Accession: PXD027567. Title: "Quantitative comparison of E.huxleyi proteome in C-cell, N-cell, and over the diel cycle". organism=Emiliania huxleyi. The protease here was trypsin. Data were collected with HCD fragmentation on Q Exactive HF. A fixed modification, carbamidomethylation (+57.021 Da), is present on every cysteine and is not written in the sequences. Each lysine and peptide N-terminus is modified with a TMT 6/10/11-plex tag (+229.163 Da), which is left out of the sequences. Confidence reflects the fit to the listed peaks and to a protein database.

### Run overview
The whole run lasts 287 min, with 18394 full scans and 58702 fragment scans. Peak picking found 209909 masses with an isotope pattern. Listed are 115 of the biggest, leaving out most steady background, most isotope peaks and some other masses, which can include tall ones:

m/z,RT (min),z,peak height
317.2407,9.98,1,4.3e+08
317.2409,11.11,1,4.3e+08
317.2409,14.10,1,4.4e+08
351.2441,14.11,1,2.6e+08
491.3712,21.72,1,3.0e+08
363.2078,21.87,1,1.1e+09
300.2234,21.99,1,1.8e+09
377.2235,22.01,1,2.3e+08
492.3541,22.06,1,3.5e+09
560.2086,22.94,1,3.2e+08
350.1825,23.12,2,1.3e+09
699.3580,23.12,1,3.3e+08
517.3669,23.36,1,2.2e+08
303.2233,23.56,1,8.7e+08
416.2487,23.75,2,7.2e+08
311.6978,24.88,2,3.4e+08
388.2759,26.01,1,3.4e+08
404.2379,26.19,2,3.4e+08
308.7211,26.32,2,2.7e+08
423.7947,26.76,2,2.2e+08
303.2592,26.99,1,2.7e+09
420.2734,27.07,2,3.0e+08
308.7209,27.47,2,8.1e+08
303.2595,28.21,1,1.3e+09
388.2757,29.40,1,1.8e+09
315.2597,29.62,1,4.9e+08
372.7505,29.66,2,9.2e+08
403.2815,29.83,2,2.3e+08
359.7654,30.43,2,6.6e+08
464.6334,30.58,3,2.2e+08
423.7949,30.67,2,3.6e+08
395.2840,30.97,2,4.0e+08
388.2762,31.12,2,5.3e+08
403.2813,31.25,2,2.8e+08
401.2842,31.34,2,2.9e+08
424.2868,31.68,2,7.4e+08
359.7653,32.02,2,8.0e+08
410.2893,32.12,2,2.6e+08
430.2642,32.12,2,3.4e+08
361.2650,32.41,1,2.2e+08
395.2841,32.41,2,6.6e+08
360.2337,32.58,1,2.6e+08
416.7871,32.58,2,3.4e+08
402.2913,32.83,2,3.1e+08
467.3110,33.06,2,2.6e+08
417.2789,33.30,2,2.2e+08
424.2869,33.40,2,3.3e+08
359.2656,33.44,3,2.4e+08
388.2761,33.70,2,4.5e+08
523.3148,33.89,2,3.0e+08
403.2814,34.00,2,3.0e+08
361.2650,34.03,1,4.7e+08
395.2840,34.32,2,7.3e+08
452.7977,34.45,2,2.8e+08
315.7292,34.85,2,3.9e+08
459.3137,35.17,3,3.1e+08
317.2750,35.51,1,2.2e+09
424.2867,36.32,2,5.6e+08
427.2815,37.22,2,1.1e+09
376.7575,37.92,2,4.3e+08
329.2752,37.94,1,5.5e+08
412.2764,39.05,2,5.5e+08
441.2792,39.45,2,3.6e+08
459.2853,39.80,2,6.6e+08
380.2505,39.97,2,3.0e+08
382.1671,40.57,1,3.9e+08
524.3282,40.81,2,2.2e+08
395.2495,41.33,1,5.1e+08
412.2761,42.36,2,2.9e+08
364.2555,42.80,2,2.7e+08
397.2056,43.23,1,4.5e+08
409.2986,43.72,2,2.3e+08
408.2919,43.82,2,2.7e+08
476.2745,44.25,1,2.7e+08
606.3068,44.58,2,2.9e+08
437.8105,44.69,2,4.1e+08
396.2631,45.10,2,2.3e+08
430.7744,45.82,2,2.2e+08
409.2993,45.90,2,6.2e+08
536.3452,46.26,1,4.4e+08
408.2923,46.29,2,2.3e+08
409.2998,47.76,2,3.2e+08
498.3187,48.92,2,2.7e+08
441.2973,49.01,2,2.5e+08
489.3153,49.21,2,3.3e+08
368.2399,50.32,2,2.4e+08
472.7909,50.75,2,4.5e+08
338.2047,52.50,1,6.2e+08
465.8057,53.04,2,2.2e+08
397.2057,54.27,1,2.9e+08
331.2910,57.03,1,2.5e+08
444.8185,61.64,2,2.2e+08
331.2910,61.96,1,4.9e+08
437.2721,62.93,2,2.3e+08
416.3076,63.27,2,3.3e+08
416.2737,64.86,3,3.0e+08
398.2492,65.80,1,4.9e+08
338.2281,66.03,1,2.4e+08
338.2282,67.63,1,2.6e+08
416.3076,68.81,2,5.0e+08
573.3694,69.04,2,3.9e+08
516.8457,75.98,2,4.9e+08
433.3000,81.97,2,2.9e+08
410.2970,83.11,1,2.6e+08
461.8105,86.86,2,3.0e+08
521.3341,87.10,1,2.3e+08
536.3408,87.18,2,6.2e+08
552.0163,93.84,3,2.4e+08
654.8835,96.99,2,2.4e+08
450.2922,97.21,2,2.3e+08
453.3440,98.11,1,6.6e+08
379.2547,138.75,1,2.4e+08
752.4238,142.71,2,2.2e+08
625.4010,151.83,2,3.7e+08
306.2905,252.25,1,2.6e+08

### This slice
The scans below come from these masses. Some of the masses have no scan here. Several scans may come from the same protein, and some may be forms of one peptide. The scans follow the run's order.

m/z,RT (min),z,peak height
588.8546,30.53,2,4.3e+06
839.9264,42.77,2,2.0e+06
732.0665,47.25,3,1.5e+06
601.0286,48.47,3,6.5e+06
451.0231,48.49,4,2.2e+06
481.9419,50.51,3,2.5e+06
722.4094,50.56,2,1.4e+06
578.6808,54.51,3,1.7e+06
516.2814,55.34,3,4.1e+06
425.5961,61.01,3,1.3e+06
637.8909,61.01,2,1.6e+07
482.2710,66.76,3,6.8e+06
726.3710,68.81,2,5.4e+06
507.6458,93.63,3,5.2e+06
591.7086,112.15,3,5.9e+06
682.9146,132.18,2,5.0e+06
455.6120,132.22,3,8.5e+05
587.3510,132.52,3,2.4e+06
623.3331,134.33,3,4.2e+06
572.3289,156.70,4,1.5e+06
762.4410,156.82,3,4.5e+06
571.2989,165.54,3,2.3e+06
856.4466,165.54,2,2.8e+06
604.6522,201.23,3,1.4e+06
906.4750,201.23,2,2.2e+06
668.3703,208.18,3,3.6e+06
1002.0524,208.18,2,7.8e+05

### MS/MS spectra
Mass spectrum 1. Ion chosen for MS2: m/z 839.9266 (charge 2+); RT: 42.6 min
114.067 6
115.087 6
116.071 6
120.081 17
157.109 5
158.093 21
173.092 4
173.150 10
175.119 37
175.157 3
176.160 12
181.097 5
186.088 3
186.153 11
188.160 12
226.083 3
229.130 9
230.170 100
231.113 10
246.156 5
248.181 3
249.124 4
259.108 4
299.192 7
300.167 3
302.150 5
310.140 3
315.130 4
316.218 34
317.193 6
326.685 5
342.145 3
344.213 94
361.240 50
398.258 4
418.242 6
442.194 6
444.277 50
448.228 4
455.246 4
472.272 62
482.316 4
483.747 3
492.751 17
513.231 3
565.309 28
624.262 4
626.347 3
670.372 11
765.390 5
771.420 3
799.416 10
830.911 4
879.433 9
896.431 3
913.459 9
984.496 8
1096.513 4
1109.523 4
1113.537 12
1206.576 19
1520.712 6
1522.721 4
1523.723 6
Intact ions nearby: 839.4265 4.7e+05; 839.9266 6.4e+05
Ions assigned: 175.119 is y1, 246.156 is y2, 317.193 is y3, 418.242 is y4, 565.309 is y5, 765.390 is y7, 879.433 is y8, 1109.523 is y10, 1206.576 is y11, 344.213 is b1, 472.272 is b2, 670.372 is b4, 799.416 is b5, 913.459 is b6, 984.496 is b7, 1113.537 is b8, 157.109 is y1-H2O, 158.093 is y1-NH3, 229.130 is y2-NH3, 300.167 is y3-NH3, 455.246 is b2-NH3, 896.431 is b6-NH3, 1096.513 is b8-NH3, 316.218 is a1, 444.277 is a2, 771.420 is a5, 830.911 is prec-NH3²⁺, 173.092 is internal TA, 186.088 is internal NA, 231.113 is internal FT-H2O, 249.124 is internal FT, 315.130 is internal ENA, 442.194 is internal PTEN, 513.231 is internal PTENA, 120.081 is F immonium, 230.170 is whole tag
Putative peptide: NQPTENAEFTAAR as its M+1 isotope - 0.99

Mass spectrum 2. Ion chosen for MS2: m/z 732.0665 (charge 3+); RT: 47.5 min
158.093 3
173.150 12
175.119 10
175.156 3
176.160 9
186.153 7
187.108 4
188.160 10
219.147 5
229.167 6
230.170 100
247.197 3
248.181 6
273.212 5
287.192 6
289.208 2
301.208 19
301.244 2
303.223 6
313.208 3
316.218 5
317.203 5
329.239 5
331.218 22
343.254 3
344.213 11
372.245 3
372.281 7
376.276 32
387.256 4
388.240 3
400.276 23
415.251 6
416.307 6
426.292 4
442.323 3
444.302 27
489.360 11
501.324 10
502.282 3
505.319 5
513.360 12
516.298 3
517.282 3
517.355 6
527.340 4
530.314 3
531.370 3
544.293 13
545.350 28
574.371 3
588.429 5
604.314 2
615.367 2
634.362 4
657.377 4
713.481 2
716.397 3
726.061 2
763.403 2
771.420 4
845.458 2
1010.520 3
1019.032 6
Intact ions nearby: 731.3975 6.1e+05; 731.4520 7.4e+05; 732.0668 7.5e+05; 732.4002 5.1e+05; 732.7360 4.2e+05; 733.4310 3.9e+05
Ions assigned: 376.276 is y1, 505.319 is y2, 634.362 is y3, 763.403 is y4, 344.213 is b1, 415.251 is b2, 544.293 is b3, 657.377 is b4, 771.420 is b5, 716.397 is b9²⁺, 316.218 is a1, 387.256 is a2, 516.298 is a3, 726.061 is prec-H2O³⁺, 230.170 is whole tag
Putative peptide: NAELNSSKEEEEK - 0.99

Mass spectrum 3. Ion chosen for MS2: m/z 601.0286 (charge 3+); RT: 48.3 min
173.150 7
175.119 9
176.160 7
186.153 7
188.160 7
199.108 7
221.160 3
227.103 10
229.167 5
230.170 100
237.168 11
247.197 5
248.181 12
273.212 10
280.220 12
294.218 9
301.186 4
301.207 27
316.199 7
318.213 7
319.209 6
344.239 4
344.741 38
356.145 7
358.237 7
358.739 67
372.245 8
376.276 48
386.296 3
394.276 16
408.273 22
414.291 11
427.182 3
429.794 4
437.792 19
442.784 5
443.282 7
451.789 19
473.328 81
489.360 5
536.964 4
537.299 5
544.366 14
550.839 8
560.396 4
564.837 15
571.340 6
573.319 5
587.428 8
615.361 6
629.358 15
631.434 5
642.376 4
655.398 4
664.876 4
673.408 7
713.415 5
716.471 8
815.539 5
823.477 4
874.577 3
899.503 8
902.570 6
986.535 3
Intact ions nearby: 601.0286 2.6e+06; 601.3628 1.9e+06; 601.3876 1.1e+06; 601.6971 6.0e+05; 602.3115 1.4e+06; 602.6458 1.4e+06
Ions assigned: 376.276 is y1, 473.328 is y2, 237.168 is y2²⁺, 544.366 is y3, 673.408 is y4, 899.503 is y6, 986.535 is y7, 587.428 is b1, 294.218 is b1²⁺, 716.471 is b2, 358.739 is b2²⁺, 815.539 is b3, 408.273 is b3²⁺, 902.570 is b4, 451.789 is b4²⁺, 564.837 is b6²⁺, 629.358 is b7²⁺, 664.876 is b8²⁺, 655.398 is y4-H2O, 442.784 is b4-H2O²⁺, 874.577 is a4, 199.108 is internal PE-CO, 227.103 is internal PE, 356.145 is internal PEE, 427.182 is internal PEEA, 230.170 is whole tag
Putative peptide: KEVSPEEAPK - 0.99

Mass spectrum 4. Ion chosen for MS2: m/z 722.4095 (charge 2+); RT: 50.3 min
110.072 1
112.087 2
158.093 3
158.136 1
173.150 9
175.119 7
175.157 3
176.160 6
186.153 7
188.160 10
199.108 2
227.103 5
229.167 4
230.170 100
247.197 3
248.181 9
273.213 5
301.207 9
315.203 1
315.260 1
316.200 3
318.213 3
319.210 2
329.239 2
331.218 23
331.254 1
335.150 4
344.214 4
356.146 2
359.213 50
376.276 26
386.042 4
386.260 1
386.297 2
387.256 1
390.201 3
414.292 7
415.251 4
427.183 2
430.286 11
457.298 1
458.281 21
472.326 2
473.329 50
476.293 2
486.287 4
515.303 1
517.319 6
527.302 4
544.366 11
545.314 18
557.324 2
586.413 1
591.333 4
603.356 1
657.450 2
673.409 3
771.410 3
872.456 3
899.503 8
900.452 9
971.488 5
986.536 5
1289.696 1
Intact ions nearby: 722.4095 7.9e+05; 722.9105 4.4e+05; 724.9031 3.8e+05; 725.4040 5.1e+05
Compared with scan 3, the neutral mass is about 357.26 Da lighter. The peaks in common include scan 3's y1, y2, y3, y4, y6 and y7. Shifted by that mass: scan 3's b2 to 359.213 (b1 here), b3 to 458.281 (b2 here), b4 to 545.314 (b3 here).
Ions assigned: 376.276 is y1, 473.329 is y2, 544.366 is y3, 673.409 is y4, 899.503 is y6, 986.536 is y7, 359.213 is b1, 458.281 is b2, 545.314 is b3, 771.410 is b5, 900.452 is b6, 971.488 is b7, 527.302 is b3-H2O, 331.218 is a1, 430.286 is a2, 517.319 is a3, 872.456 is a6, 199.108 is internal PE-CO, 227.103 is internal PE, 356.146 is internal PEE, 427.183 is internal PEEA, 230.170 is whole tag
Putative peptide: EVSPEEAPK - 0.99

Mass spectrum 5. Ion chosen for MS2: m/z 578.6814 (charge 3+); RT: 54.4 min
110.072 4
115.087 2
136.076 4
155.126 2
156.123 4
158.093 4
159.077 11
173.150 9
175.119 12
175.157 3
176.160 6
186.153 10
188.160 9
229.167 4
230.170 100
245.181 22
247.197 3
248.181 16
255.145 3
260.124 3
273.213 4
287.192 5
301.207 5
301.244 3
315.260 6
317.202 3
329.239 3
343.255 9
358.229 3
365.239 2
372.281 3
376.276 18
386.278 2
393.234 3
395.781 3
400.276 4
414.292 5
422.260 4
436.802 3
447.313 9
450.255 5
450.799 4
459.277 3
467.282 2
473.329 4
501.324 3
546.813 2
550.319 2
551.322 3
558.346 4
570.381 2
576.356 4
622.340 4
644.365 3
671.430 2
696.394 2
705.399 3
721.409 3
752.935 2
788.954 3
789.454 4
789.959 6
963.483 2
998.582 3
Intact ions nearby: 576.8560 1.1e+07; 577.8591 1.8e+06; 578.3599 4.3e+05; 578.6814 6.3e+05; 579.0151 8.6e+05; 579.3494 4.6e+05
Ions assigned: 376.276 is y1, 447.313 is y2, 576.356 is y3, 705.399 is y4, 963.483 is y6, 696.394 is y8²⁺, 343.255 is b1, 414.292 is b2, 386.278 is b3²⁺, 450.799 is b4²⁺, 644.365 is b7²⁺, 558.346 is y3-H2O, 315.260 is a1, 230.170 is whole tag
Putative peptide: LAKEEEEAK - 0.99

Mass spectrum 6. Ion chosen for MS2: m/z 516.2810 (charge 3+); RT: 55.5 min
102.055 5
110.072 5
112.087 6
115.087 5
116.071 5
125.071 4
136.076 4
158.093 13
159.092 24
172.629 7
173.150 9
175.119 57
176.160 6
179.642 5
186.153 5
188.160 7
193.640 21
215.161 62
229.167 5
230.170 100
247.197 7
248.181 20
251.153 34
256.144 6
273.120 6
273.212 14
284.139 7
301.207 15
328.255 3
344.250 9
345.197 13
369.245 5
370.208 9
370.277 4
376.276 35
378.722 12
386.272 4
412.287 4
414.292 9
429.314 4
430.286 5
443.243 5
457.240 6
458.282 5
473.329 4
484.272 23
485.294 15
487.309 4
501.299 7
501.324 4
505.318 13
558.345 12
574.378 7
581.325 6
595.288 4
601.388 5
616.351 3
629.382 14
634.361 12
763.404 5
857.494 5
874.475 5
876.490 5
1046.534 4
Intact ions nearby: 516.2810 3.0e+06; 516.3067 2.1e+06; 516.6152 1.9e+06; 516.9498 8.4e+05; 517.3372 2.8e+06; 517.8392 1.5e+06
Ions assigned: 376.276 is y1, 505.318 is y2, 634.361 is y3, 763.404 is y4, 1046.534 is y6, 386.272 is b1, 193.640 is b1²⁺, 501.299 is b2, 251.153 is b2²⁺, 457.240 is b5²⁺, 487.309 is y2-H2O, 616.351 is y3-H2O, 484.272 is b2-NH3, 581.325 is b3-NH3, 102.055 is E immonium, 112.087 is R-NH3 immonium, 159.092 is W immonium, 230.170 is whole tag
Putative peptide: RDPWEEEK - 0.99

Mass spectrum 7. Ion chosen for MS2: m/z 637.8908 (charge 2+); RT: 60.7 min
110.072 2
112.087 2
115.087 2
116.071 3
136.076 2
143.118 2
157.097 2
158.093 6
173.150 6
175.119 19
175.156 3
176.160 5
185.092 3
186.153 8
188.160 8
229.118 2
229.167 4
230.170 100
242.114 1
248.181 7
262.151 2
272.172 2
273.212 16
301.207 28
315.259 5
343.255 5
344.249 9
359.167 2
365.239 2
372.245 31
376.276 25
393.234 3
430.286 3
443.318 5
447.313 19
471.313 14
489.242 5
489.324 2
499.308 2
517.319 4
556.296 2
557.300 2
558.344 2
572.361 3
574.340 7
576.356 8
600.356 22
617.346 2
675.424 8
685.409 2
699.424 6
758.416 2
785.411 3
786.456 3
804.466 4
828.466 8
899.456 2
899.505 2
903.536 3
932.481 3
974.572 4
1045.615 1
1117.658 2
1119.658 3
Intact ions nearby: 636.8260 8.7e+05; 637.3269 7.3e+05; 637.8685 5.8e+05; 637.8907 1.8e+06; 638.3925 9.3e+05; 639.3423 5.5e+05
Ions assigned: 376.276 is y1, 447.313 is y2, 576.356 is y3, 675.424 is y4, 804.466 is y5, 903.536 is y6, 974.572 is y7, 301.207 is b1, 372.245 is b2, 471.313 is b3, 600.356 is b4, 699.424 is b5, 828.466 is b6, 899.505 is b7, 430.286 is y2-NH3, 558.344 is y3-H2O, 786.456 is y5-H2O, 273.212 is a1, 344.249 is a2, 443.318 is a3, 572.361 is a4, 229.118 is internal VE, 230.170 is whole tag
Putative peptide: AAVEVEAK - 0.99
Probably co-isolated: LSSPATLNSR [z=2] - 175.119 is y1, 262.151 is y2, 517.319 is b3, 685.409 is b5, 758.416 is y7, 932.481 is y9

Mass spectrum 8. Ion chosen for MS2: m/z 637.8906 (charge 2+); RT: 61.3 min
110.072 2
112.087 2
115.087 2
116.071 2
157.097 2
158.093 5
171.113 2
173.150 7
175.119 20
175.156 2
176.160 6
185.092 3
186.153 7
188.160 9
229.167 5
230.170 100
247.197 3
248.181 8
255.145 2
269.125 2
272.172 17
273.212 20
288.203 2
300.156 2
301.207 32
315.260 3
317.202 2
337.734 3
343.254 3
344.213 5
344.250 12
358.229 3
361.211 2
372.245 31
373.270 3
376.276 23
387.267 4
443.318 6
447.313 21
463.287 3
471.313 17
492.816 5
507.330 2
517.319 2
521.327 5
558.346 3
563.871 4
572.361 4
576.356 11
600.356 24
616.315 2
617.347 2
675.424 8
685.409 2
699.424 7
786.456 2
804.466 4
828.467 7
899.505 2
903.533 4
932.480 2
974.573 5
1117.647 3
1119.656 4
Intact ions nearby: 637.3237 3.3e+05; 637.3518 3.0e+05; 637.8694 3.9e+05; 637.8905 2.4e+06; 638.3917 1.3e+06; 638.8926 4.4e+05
Same precursor as scan 7. Recurring here: scan 7's b7, y1, y2, y3, y4, y5, y6 and y7.
Ions assigned: 376.276 is y1, 447.313 is y2, 576.356 is y3, 675.424 is y4, 804.466 is y5, 903.533 is y6, 974.573 is y7, 301.207 is b1, 372.245 is b2, 471.313 is b3, 600.356 is b4, 699.424 is b5, 828.467 is b6, 899.505 is b7, 558.346 is y3-H2O, 786.456 is y5-H2O, 273.212 is a1, 344.250 is a2, 443.318 is a3, 572.361 is a4, 171.113 is internal AV, 300.156 is internal AVE, 230.170 is whole tag
Putative peptide: AAVEVEAK - 0.99

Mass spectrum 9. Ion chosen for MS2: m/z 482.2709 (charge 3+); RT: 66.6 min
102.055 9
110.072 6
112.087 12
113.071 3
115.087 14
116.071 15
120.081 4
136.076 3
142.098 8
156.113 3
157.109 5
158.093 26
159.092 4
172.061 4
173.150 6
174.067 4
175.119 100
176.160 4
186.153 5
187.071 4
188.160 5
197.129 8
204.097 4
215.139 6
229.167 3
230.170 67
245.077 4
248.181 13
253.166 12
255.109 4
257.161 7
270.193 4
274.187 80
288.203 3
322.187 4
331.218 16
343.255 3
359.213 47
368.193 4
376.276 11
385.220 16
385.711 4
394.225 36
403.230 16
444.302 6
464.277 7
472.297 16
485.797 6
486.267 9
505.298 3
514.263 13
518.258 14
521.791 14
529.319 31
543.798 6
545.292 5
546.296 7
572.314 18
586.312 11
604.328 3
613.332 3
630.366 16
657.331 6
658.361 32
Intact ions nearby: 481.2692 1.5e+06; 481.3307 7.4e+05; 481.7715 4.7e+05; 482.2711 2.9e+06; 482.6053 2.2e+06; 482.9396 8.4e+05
Ions assigned: 175.119 is y1, 274.187 is y2, 403.230 is y3, 518.258 is y4, 394.225 is y6²⁺, 543.798 is y9²⁺, 359.213 is b1, 472.297 is b2, 529.319 is b3, 658.361 is b4, 464.277 is b6²⁺, 521.791 is b7²⁺, 586.312 is b8²⁺, 157.109 is y1-H2O, 158.093 is y1-NH3, 257.161 is y2-NH3, 385.220 is y3-H2O, 657.331 is y5-NH3, 385.711 is y6-NH3²⁺, 331.218 is a1, 444.302 is a2, 630.366 is a4, 187.071 is internal GE, 245.077 is internal DE, 270.193 is internal IR, 514.263 is internal EIRD, 102.055 is E immonium, 112.087 is R-NH3 immonium, 230.170 is whole tag
Putative peptide: EIGEIRDEVR - 0.99

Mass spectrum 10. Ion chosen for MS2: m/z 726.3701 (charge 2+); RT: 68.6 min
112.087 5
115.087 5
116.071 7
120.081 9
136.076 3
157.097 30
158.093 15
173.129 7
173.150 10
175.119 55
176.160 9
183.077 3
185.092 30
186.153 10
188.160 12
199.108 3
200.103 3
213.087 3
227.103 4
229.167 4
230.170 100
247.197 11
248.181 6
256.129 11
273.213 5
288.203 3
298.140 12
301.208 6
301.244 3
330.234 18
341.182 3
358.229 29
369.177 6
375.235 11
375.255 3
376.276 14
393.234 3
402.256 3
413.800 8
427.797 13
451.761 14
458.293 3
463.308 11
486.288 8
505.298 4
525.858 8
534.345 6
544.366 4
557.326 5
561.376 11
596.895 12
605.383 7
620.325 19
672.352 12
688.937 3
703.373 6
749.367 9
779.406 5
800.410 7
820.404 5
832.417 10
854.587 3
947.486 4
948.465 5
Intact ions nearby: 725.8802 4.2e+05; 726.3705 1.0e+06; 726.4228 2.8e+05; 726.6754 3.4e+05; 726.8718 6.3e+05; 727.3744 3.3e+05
Ions assigned: 175.119 is y1, 288.203 is y2, 375.235 is y3, 703.373 is y6, 832.417 is y7, 358.229 is b1, 505.298 is b2, 620.325 is b3, 749.367 is b4, 820.404 is b5, 948.465 is b6, 158.093 is y1-NH3, 330.234 is a1, 112.087 is R-NH3 immonium, 120.081 is F immonium, 230.170 is whole tag
Putative peptide: QFDEAQESLR - 0.99

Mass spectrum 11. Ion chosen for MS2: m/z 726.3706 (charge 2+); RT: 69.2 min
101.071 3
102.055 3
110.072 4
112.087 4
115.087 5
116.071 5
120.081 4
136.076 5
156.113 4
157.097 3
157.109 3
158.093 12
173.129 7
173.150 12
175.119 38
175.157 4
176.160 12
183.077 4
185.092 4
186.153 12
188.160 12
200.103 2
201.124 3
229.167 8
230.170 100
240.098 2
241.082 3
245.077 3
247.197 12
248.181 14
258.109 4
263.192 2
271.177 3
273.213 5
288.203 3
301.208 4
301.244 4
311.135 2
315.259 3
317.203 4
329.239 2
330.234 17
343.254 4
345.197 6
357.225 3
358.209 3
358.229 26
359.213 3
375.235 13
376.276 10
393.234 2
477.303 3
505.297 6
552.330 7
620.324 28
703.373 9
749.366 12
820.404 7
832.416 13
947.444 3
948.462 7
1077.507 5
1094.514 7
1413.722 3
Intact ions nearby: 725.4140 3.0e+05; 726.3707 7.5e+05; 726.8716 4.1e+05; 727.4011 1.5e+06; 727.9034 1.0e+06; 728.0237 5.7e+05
The same precursor as scan 10. Shared peaks include scan 10's b4, b5, b6, y1, y2, y3, y6 and y7.
Ions assigned: 175.119 is y1, 288.203 is y2, 375.235 is y3, 703.373 is y6, 832.416 is y7, 947.444 is y8, 1094.514 is y9, 358.229 is b1, 505.297 is b2, 620.324 is b3, 749.366 is b4, 820.404 is b5, 948.462 is b6, 1077.507 is b7, 157.109 is y1-H2O, 158.093 is y1-NH3, 271.177 is y2-NH3, 357.225 is y3-H2O, 358.209 is y3-NH3, 330.234 is a1, 477.303 is a2, 173.129 is internal SL-CO, 200.103 is internal AQ, 201.124 is internal SL, 240.098 is internal QE-H2O, 245.077 is internal DE, 258.109 is internal QE, 101.071 is Q immonium, 102.055 is E immonium, 112.087 is R-NH3 immonium, 120.081 is F immonium, 230.170 is whole tag
Putative peptide: QFDEAQESLR - 0.99

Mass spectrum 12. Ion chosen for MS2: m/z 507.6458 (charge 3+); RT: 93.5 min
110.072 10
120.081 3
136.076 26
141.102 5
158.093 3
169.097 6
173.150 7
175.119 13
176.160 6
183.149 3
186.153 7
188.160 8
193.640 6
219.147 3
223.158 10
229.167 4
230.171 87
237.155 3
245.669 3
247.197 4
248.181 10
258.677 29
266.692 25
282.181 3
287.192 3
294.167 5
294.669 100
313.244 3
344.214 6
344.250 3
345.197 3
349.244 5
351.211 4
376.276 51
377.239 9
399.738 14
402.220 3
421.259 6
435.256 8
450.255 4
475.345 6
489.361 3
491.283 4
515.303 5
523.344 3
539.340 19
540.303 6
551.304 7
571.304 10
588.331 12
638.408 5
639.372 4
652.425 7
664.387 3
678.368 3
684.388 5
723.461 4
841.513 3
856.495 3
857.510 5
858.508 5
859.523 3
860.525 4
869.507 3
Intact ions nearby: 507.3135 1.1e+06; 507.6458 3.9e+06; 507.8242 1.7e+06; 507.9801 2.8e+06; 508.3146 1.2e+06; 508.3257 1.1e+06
Ions assigned: 376.276 is y1, 539.340 is y2, 652.425 is y3, 723.461 is y4, 193.640 is b1²⁺, 237.155 is b2²⁺, 588.331 is b3, 294.669 is b3²⁺, 351.211 is b4²⁺, 399.738 is b5²⁺, 869.507 is b6, 435.256 is b6²⁺, 571.304 is b3-NH3, 684.388 is b4-NH3, 841.513 is a6, 141.102 is internal PA-CO, 169.097 is internal PA, 282.181 is internal LPA, 136.076 is Y immonium, 230.171 is whole tag
Putative peptide: RSDLPALYK - 0.99

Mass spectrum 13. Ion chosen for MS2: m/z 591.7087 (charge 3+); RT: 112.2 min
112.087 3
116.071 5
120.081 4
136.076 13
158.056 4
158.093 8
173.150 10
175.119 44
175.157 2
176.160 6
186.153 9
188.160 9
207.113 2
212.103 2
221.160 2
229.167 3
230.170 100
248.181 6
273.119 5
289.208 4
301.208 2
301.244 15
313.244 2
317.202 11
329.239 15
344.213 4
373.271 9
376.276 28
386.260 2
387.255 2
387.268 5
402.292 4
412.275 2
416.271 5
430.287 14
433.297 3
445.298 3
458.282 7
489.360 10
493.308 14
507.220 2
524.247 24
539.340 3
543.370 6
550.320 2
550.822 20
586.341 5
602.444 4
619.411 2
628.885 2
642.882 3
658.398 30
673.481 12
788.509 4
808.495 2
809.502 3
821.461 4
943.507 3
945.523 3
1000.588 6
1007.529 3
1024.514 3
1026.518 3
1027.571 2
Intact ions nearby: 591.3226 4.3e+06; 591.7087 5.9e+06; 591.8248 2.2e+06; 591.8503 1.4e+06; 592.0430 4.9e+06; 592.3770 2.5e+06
Ions assigned: 376.276 is y1, 489.360 is y2, 602.444 is y3, 673.481 is y4, 788.509 is y5, 1000.588 is y7, 329.239 is b1, 416.271 is b2, 387.268 is b3²⁺, 493.308 is b5²⁺, 550.822 is b6²⁺, 586.341 is b7²⁺, 642.882 is b8²⁺, 301.244 is a1, 230.170 is whole tag
Putative peptide: VSKPDDALLK - 0.99
Probably co-isolated: SLLDYADR [z=2] - 175.119 is y1, 430.287 is b2, 524.247 is y4, 543.370 is b3, 658.398 is b4, 821.461 is b5, 1007.529 is b7

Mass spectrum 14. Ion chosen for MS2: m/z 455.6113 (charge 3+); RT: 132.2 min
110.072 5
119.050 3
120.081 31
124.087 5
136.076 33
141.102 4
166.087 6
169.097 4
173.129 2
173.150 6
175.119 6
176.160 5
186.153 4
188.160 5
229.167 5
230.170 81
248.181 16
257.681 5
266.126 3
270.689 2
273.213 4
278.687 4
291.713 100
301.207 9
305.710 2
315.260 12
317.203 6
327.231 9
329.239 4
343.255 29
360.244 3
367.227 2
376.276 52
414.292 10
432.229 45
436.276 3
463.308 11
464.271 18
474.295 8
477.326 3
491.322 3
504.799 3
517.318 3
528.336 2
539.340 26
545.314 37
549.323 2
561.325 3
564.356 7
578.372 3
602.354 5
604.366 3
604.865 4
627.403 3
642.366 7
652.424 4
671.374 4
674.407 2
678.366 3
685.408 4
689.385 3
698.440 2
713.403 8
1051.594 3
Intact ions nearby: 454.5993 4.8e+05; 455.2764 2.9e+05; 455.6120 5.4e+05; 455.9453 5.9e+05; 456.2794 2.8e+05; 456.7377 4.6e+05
Against scan 12, this peptide measures about 156.10 Da lighter. Recurring here: that scan's y1, y2 and y3. Shifted by that mass: scan 12's b3 to 432.229 (b2 here), b6 to 713.403 (b5 here).
Ions assigned: 376.276 is y1, 539.340 is y2, 652.424 is y3, 317.203 is b1, 432.229 is b2, 545.314 is b3, 642.366 is b4, 713.403 is b5, 517.318 is a3, 685.408 is a5, 136.076 is Y immonium, 230.170 is whole tag
Putative peptide: SDLPALYK - 0.99

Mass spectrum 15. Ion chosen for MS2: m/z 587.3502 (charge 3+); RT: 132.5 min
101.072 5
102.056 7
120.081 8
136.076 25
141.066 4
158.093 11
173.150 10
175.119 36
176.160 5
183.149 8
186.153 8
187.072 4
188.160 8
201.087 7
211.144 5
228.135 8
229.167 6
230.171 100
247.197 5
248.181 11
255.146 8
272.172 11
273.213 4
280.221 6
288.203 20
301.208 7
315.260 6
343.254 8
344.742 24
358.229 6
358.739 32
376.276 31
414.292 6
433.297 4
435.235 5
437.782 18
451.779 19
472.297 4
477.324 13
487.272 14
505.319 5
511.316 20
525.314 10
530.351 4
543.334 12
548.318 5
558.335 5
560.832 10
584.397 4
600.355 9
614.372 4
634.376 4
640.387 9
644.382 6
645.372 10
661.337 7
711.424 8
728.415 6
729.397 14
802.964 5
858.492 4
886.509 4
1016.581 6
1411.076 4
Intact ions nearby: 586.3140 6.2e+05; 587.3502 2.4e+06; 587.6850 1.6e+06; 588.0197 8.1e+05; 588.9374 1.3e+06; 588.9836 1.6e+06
Ions assigned: 376.276 is y1, 477.324 is y2, 640.387 is y3, 711.424 is y4, 858.492 is y5, 358.739 is b2²⁺, 451.779 is b3²⁺, 525.314 is b4²⁺, 560.832 is b5²⁺, 102.056 is E immonium, 120.081 is F immonium, 136.076 is Y immonium, 230.171 is whole tag
Putative peptide: KEWFAYTK - 0.99

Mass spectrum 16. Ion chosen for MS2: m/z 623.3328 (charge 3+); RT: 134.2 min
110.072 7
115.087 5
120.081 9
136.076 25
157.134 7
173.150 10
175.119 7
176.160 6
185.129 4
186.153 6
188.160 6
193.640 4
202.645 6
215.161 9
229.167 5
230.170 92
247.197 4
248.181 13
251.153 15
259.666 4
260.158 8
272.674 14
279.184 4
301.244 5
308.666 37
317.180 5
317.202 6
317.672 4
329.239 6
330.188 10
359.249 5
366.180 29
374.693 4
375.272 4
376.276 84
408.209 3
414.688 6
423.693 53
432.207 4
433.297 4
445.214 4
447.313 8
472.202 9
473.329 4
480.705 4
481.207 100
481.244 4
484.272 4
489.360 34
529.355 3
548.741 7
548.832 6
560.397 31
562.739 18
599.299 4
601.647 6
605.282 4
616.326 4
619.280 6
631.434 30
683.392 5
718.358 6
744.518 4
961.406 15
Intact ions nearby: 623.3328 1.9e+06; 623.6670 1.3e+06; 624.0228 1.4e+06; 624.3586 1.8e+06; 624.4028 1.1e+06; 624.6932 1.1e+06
Ions assigned: 376.276 is y1, 489.360 is y2, 560.397 is y3, 631.434 is y4, 744.518 is y5, 193.640 is b1²⁺, 251.153 is b2²⁺, 616.326 is b3, 308.666 is b3²⁺, 366.180 is b4²⁺, 423.693 is b5²⁺, 961.406 is b6, 481.207 is b6²⁺, 562.739 is b7²⁺, 619.280 is b8²⁺, 359.249 is y1-NH3, 484.272 is b2-NH3, 599.299 is b3-NH3, 414.688 is b5-H2O²⁺, 472.202 is b6-H2O²⁺, 157.134 is internal LA-CO, 185.129 is internal LA, 136.076 is Y immonium, 230.170 is whole tag
Putative peptide: RDDDDDYLAALK - 0.99

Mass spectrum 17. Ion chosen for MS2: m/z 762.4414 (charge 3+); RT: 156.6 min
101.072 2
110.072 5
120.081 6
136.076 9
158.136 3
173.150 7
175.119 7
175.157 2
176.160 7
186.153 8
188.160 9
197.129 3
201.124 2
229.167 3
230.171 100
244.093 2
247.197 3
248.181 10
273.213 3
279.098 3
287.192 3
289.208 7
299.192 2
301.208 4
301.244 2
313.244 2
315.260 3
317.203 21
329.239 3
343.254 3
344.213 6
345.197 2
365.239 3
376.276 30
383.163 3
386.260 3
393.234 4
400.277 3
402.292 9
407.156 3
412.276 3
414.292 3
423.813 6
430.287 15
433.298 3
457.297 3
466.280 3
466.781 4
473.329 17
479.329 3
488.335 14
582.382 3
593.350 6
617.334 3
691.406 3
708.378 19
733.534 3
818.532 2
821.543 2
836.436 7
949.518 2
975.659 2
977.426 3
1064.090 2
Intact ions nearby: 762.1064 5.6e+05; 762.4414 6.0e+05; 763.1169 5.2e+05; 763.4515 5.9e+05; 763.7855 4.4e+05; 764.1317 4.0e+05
Ions assigned: 376.276 is y1, 733.534 is y2, 423.813 is y3²⁺, 975.659 is y4, 488.335 is y4²⁺, 317.203 is b1, 430.287 is b2, 593.350 is b3, 708.378 is b4, 836.436 is b5, 949.518 is b6, 479.329 is y4-H2O²⁺, 412.276 is b2-H2O, 289.208 is a1, 402.292 is a2, 407.156 is internal YDQ, 101.072 is Q immonium, 136.076 is Y immonium, 230.171 is whole tag
Putative peptide: SIYDQISSADELKK as its M+1 isotope - 0.99

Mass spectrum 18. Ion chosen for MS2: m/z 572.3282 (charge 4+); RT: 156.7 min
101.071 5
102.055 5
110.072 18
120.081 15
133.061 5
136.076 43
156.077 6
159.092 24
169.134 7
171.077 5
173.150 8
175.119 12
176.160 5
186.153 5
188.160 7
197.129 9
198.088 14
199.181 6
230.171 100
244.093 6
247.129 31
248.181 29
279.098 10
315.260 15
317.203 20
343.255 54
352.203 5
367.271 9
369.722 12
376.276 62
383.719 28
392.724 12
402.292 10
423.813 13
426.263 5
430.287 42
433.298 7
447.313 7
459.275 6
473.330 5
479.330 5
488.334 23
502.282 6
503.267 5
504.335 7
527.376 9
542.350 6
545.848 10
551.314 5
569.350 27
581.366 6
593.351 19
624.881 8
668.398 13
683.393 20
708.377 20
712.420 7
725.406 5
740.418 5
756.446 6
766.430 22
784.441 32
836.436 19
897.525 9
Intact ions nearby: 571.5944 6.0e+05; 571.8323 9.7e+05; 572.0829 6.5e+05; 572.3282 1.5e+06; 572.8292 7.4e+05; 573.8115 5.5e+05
Ions assigned: 376.276 is y1, 367.271 is y2²⁺, 423.813 is y3²⁺, 488.334 is y4²⁺, 545.848 is y5²⁺, 581.366 is y6²⁺, 624.881 is y7²⁺, 668.398 is y8²⁺, 317.203 is b1, 430.287 is b2, 593.351 is b3, 708.377 is b4, 836.436 is b5, 479.330 is y4-H2O²⁺, 402.292 is a2, 101.071 is Q immonium, 102.055 is E immonium, 136.076 is Y immonium, 230.171 is whole tag
Putative peptide: SIYDQISSADELKK as its M+2 isotope - 0.50; alternatively SIYDQ[+0.9840]ISSADELKK as its M+1 isotope - 0.35
The 1 Da shift has two readings: isotope or deamidation.

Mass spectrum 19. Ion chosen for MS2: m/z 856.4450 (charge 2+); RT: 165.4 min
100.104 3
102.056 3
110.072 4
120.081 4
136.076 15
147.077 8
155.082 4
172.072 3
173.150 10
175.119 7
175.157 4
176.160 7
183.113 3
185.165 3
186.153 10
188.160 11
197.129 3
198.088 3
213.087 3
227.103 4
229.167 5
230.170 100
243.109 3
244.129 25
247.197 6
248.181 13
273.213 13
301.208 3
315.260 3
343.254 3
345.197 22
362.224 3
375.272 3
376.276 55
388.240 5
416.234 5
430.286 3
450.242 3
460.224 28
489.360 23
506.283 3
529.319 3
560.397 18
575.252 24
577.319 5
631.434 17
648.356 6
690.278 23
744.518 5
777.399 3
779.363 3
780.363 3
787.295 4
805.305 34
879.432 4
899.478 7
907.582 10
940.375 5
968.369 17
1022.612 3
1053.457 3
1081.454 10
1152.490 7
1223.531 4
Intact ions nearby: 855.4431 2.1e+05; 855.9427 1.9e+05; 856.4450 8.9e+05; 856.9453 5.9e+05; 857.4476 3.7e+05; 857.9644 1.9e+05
Relative to scan 16, the neutral mass is about 156.10 Da lighter. The peaks in common include that scan's y1, y2, y3, y4 and y5. Moved by the same mass: that scan's b3 to 460.224 (b2 here), b6 to 805.305 (b5 here).
Ions assigned: 376.276 is y1, 489.360 is y2, 560.397 is y3, 631.434 is y4, 744.518 is y5, 907.582 is y6, 1022.612 is y7, 345.197 is b1, 460.224 is b2, 575.252 is b3, 690.278 is b4, 805.305 is b5, 968.369 is b6, 1081.454 is b7, 1152.490 is b8, 1223.531 is b9, 787.295 is b5-H2O, 940.375 is a6, 1053.457 is a7, 136.076 is Y immonium, 230.170 is whole tag
Putative peptide: DDDDDYLAALK - 0.99

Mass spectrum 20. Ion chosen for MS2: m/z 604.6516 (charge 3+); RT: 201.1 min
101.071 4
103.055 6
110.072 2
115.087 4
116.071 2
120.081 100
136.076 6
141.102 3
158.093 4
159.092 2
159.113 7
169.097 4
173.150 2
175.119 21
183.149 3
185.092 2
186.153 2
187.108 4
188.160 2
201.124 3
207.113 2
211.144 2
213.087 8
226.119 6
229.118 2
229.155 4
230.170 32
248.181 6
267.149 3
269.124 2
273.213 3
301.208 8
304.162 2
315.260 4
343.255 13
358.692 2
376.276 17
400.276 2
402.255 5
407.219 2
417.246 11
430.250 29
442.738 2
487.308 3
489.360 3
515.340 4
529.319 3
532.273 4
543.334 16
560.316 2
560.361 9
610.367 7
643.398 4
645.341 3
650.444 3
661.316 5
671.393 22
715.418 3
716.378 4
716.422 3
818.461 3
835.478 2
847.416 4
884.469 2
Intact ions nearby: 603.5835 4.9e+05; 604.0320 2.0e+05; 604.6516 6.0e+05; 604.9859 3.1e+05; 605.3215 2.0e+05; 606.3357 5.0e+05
Ions assigned: 175.119 is y1, 304.162 is y2, 417.246 is y3, 532.273 is y4, 661.316 is y5, 847.416 is y7, 301.208 is b1, 430.250 is b2, 543.334 is b3, 671.393 is b4, 818.461 is b5, 158.093 is y1-NH3, 273.213 is a1, 402.255 is a2, 515.340 is a3, 643.398 is a4, 159.113 is internal SV-CO, 169.097 is internal SV-H2O, 187.108 is internal SV, 201.124 is internal VE-CO, 229.118 is internal VE, 101.071 is Q immonium, 120.081 is F immonium, 230.170 is whole tag
Putative peptide: AELQFFSVEDIER - 0.99

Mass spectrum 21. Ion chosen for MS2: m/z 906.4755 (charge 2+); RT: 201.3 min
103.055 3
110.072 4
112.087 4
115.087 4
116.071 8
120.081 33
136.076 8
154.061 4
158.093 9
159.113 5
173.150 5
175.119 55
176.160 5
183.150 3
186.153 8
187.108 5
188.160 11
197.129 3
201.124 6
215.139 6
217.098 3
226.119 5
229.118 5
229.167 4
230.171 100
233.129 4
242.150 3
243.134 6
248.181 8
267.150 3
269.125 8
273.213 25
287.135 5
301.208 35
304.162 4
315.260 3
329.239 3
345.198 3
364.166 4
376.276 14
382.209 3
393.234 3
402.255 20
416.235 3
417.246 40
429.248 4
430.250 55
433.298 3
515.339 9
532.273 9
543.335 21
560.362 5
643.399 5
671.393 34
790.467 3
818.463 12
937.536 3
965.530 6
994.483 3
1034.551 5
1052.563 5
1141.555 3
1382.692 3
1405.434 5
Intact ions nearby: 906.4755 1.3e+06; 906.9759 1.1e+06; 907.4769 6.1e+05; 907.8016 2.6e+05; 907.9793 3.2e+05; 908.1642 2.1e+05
Same neutral mass as scan 20, at another charge and at about the same time. The peaks in common include that scan's b2, b3, b4, b5, y1, y2, y3 and y4.
Ions assigned: 175.119 is y1, 304.162 is y2, 417.246 is y3, 532.273 is y4, 994.483 is y8, 1141.555 is y9, 1382.692 is y11, 301.208 is b1, 430.250 is b2, 543.335 is b3, 671.393 is b4, 818.463 is b5, 965.530 is b6, 1052.563 is b7, 158.093 is y1-NH3, 287.135 is y2-NH3, 1034.551 is b7-H2O, 273.213 is a1, 402.255 is a2, 515.339 is a3, 643.399 is a4, 790.467 is a5, 937.536 is a6, 159.113 is internal SV-CO, 187.108 is internal SV, 201.124 is internal VE-CO, 215.139 is internal EL-CO, 229.118 is internal VE, 242.150 is internal LQ, 243.134 is internal EL, 112.087 is R-NH3 immonium, 120.081 is F immonium, 230.171 is whole tag
Putative peptide: AELQFFSVEDIER - 0.99

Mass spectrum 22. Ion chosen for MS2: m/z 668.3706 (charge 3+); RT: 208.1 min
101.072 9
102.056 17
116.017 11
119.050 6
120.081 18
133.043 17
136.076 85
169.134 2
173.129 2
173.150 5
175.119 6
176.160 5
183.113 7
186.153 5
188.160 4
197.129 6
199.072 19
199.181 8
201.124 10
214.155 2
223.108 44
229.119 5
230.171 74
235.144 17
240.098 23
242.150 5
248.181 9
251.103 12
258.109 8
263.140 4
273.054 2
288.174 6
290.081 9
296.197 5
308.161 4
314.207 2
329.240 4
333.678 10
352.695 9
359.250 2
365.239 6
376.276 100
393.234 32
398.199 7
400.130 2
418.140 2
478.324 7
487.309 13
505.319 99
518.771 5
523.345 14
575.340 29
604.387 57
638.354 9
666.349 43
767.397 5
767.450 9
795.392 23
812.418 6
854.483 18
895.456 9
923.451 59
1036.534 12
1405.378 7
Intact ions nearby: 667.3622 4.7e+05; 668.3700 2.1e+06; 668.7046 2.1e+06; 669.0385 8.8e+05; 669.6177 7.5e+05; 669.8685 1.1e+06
Ions assigned: 376.276 is y1, 505.319 is y2, 604.387 is y3, 767.450 is y4, 854.483 is y5, 393.234 is b1, 666.349 is b3, 795.392 is b4, 923.451 is b5, 1036.534 is b6, 359.250 is y1-NH3, 487.309 is y2-H2O, 365.239 is a1, 478.324 is a2, 638.354 is a3, 767.397 is a4, 895.456 is a5, 173.129 is internal IS-CO, 183.113 is internal IS-H2O, 201.124 is internal IS, 214.155 is internal QL-CO, 223.108 is internal SY-CO, 229.119 is internal VE, 235.144 is internal YV-CO, 240.098 is internal EQ-H2O, 242.150 is internal QL, 251.103 is internal SY, 258.109 is internal EQ, 263.140 is internal YV, 290.081 is internal CE, 296.197 is internal LIS-H2O, 314.207 is internal LIS, 400.130 is internal CEQ-H2O, 418.140 is internal CEQ, 101.072 is Q immonium, 102.056 is E immonium, 133.043 is C(cam) immonium, 136.076 is Y immonium, 230.171 is whole tag
Putative peptide: YLCEQLISYVEK - 0.99

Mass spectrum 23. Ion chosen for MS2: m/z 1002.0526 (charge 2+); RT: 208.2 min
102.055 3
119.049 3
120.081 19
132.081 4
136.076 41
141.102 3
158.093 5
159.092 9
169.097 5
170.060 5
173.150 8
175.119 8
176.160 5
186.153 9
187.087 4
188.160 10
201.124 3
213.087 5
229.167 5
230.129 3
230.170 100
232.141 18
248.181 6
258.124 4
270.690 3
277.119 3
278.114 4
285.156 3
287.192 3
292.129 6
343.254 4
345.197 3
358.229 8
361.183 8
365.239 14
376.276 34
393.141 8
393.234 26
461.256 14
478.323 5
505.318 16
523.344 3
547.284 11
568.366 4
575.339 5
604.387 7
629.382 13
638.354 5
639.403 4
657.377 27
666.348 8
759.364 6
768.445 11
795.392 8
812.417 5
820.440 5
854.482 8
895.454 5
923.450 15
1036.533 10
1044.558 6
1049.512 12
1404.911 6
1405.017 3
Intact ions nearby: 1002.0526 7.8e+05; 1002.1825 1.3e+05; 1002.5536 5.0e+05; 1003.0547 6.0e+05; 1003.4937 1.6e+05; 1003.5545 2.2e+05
Same neutral mass as scan 22, in a different charge state and at about the same time. The peaks in common include that scan's b3, b4, b5, b6, y1, y2, y3 and y5.
Ions assigned: 376.276 is y1, 505.318 is y2, 604.387 is y3, 854.482 is y5, 393.234 is b1, 666.348 is b3, 795.392 is b4, 923.450 is b5, 1036.533 is b6, 365.239 is a1, 478.323 is a2, 638.354 is a3, 895.454 is a5, 102.055 is E immonium, 136.076 is Y immonium, 230.170 is whole tag
Putative peptide: YLCEQLISYVEK - 0.99
Probably co-isolated: GSSPVYNDIYQFAWEEEPDSVEGR [z=3] - 175.119 is y1, 232.141 is y2, 361.183 is y3, 461.256 is b3, 547.284 is y5, 657.377 is b5, 759.364 is y7, 820.440 is b6, 1049.512 is b8

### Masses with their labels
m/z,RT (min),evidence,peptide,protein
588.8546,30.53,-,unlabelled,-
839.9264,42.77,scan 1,NQPTENAEFTAAR as its M+1 isotope,Uncharacterized protein (R1E3D4)
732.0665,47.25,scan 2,NAELNSSKEEEEK,Uncharacterized protein (R1E3D4)
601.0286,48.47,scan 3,KEVSPEEAPK,Uncharacterized protein (R1E3D4)
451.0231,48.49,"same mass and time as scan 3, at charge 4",KEVSPEEAPK,Uncharacterized protein (R1E3D4)
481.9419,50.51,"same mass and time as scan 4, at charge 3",EVSPEEAPK,Uncharacterized protein (R1E3D4)
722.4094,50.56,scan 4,EVSPEEAPK,Uncharacterized protein (R1E3D4)
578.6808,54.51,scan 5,LAKEEEEAK,Uncharacterized protein (R1E3D4)
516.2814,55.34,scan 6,RDPWEEEK,Uncharacterized protein (R1E3D4)
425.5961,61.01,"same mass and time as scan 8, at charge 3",AAVEVEAK,Uncharacterized protein (R1E3D4)
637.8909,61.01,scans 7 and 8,AAVEVEAK,Uncharacterized protein (R1E3D4)
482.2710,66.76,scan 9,EIGEIRDEVR,a variant or close relative of Uncharacterized protein (R1E3D4)
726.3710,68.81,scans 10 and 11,QFDEAQESLR,Uncharacterized protein (R1E3D4)
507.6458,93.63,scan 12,RSDLPALYK,Uncharacterized protein (R1E3D4)
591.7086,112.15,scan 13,VSKPDDALLK,Uncharacterized protein (R1E3D4)
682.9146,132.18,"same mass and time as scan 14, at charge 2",SDLPALYK,Uncharacterized protein (R1E3D4)
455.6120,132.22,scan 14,SDLPALYK,Uncharacterized protein (R1E3D4)
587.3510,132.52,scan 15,KEWFAYTK,Uncharacterized protein (R1E3D4)
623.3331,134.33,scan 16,RDDDDDYLAALK,Uncharacterized protein (R1E3D4)
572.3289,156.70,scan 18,SIYDQISSADELKK as its M+2 isotope (uncertain),Uncharacterized protein (R1E3D4)
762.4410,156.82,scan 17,SIYDQISSADELKK as its M+1 isotope,Uncharacterized protein (R1E3D4)
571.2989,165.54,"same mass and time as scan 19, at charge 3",DDDDDYLAALK,Uncharacterized protein (R1E3D4)
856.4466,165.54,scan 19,DDDDDYLAALK,Uncharacterized protein (R1E3D4)
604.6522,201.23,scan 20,AELQFFSVEDIER,Uncharacterized protein (R1E3D4)
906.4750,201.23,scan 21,AELQFFSVEDIER,Uncharacterized protein (R1E3D4)
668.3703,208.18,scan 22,YLCEQLISYVEK,Uncharacterized protein (R1E3D4)
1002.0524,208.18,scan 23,YLCEQLISYVEK,Uncharacterized protein (R1E3D4)

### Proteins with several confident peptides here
- Scans 1, 2, 3, 4, 5, 6, 7, 8, 9, 10, 11, 12, 13, 14, 15, 16, 17, 18, 19, 20, 21, 22 and 23: 18 peptides of Uncharacterized protein (EMIHUDRAFT_461104, R1E3D4) or of its close relatives.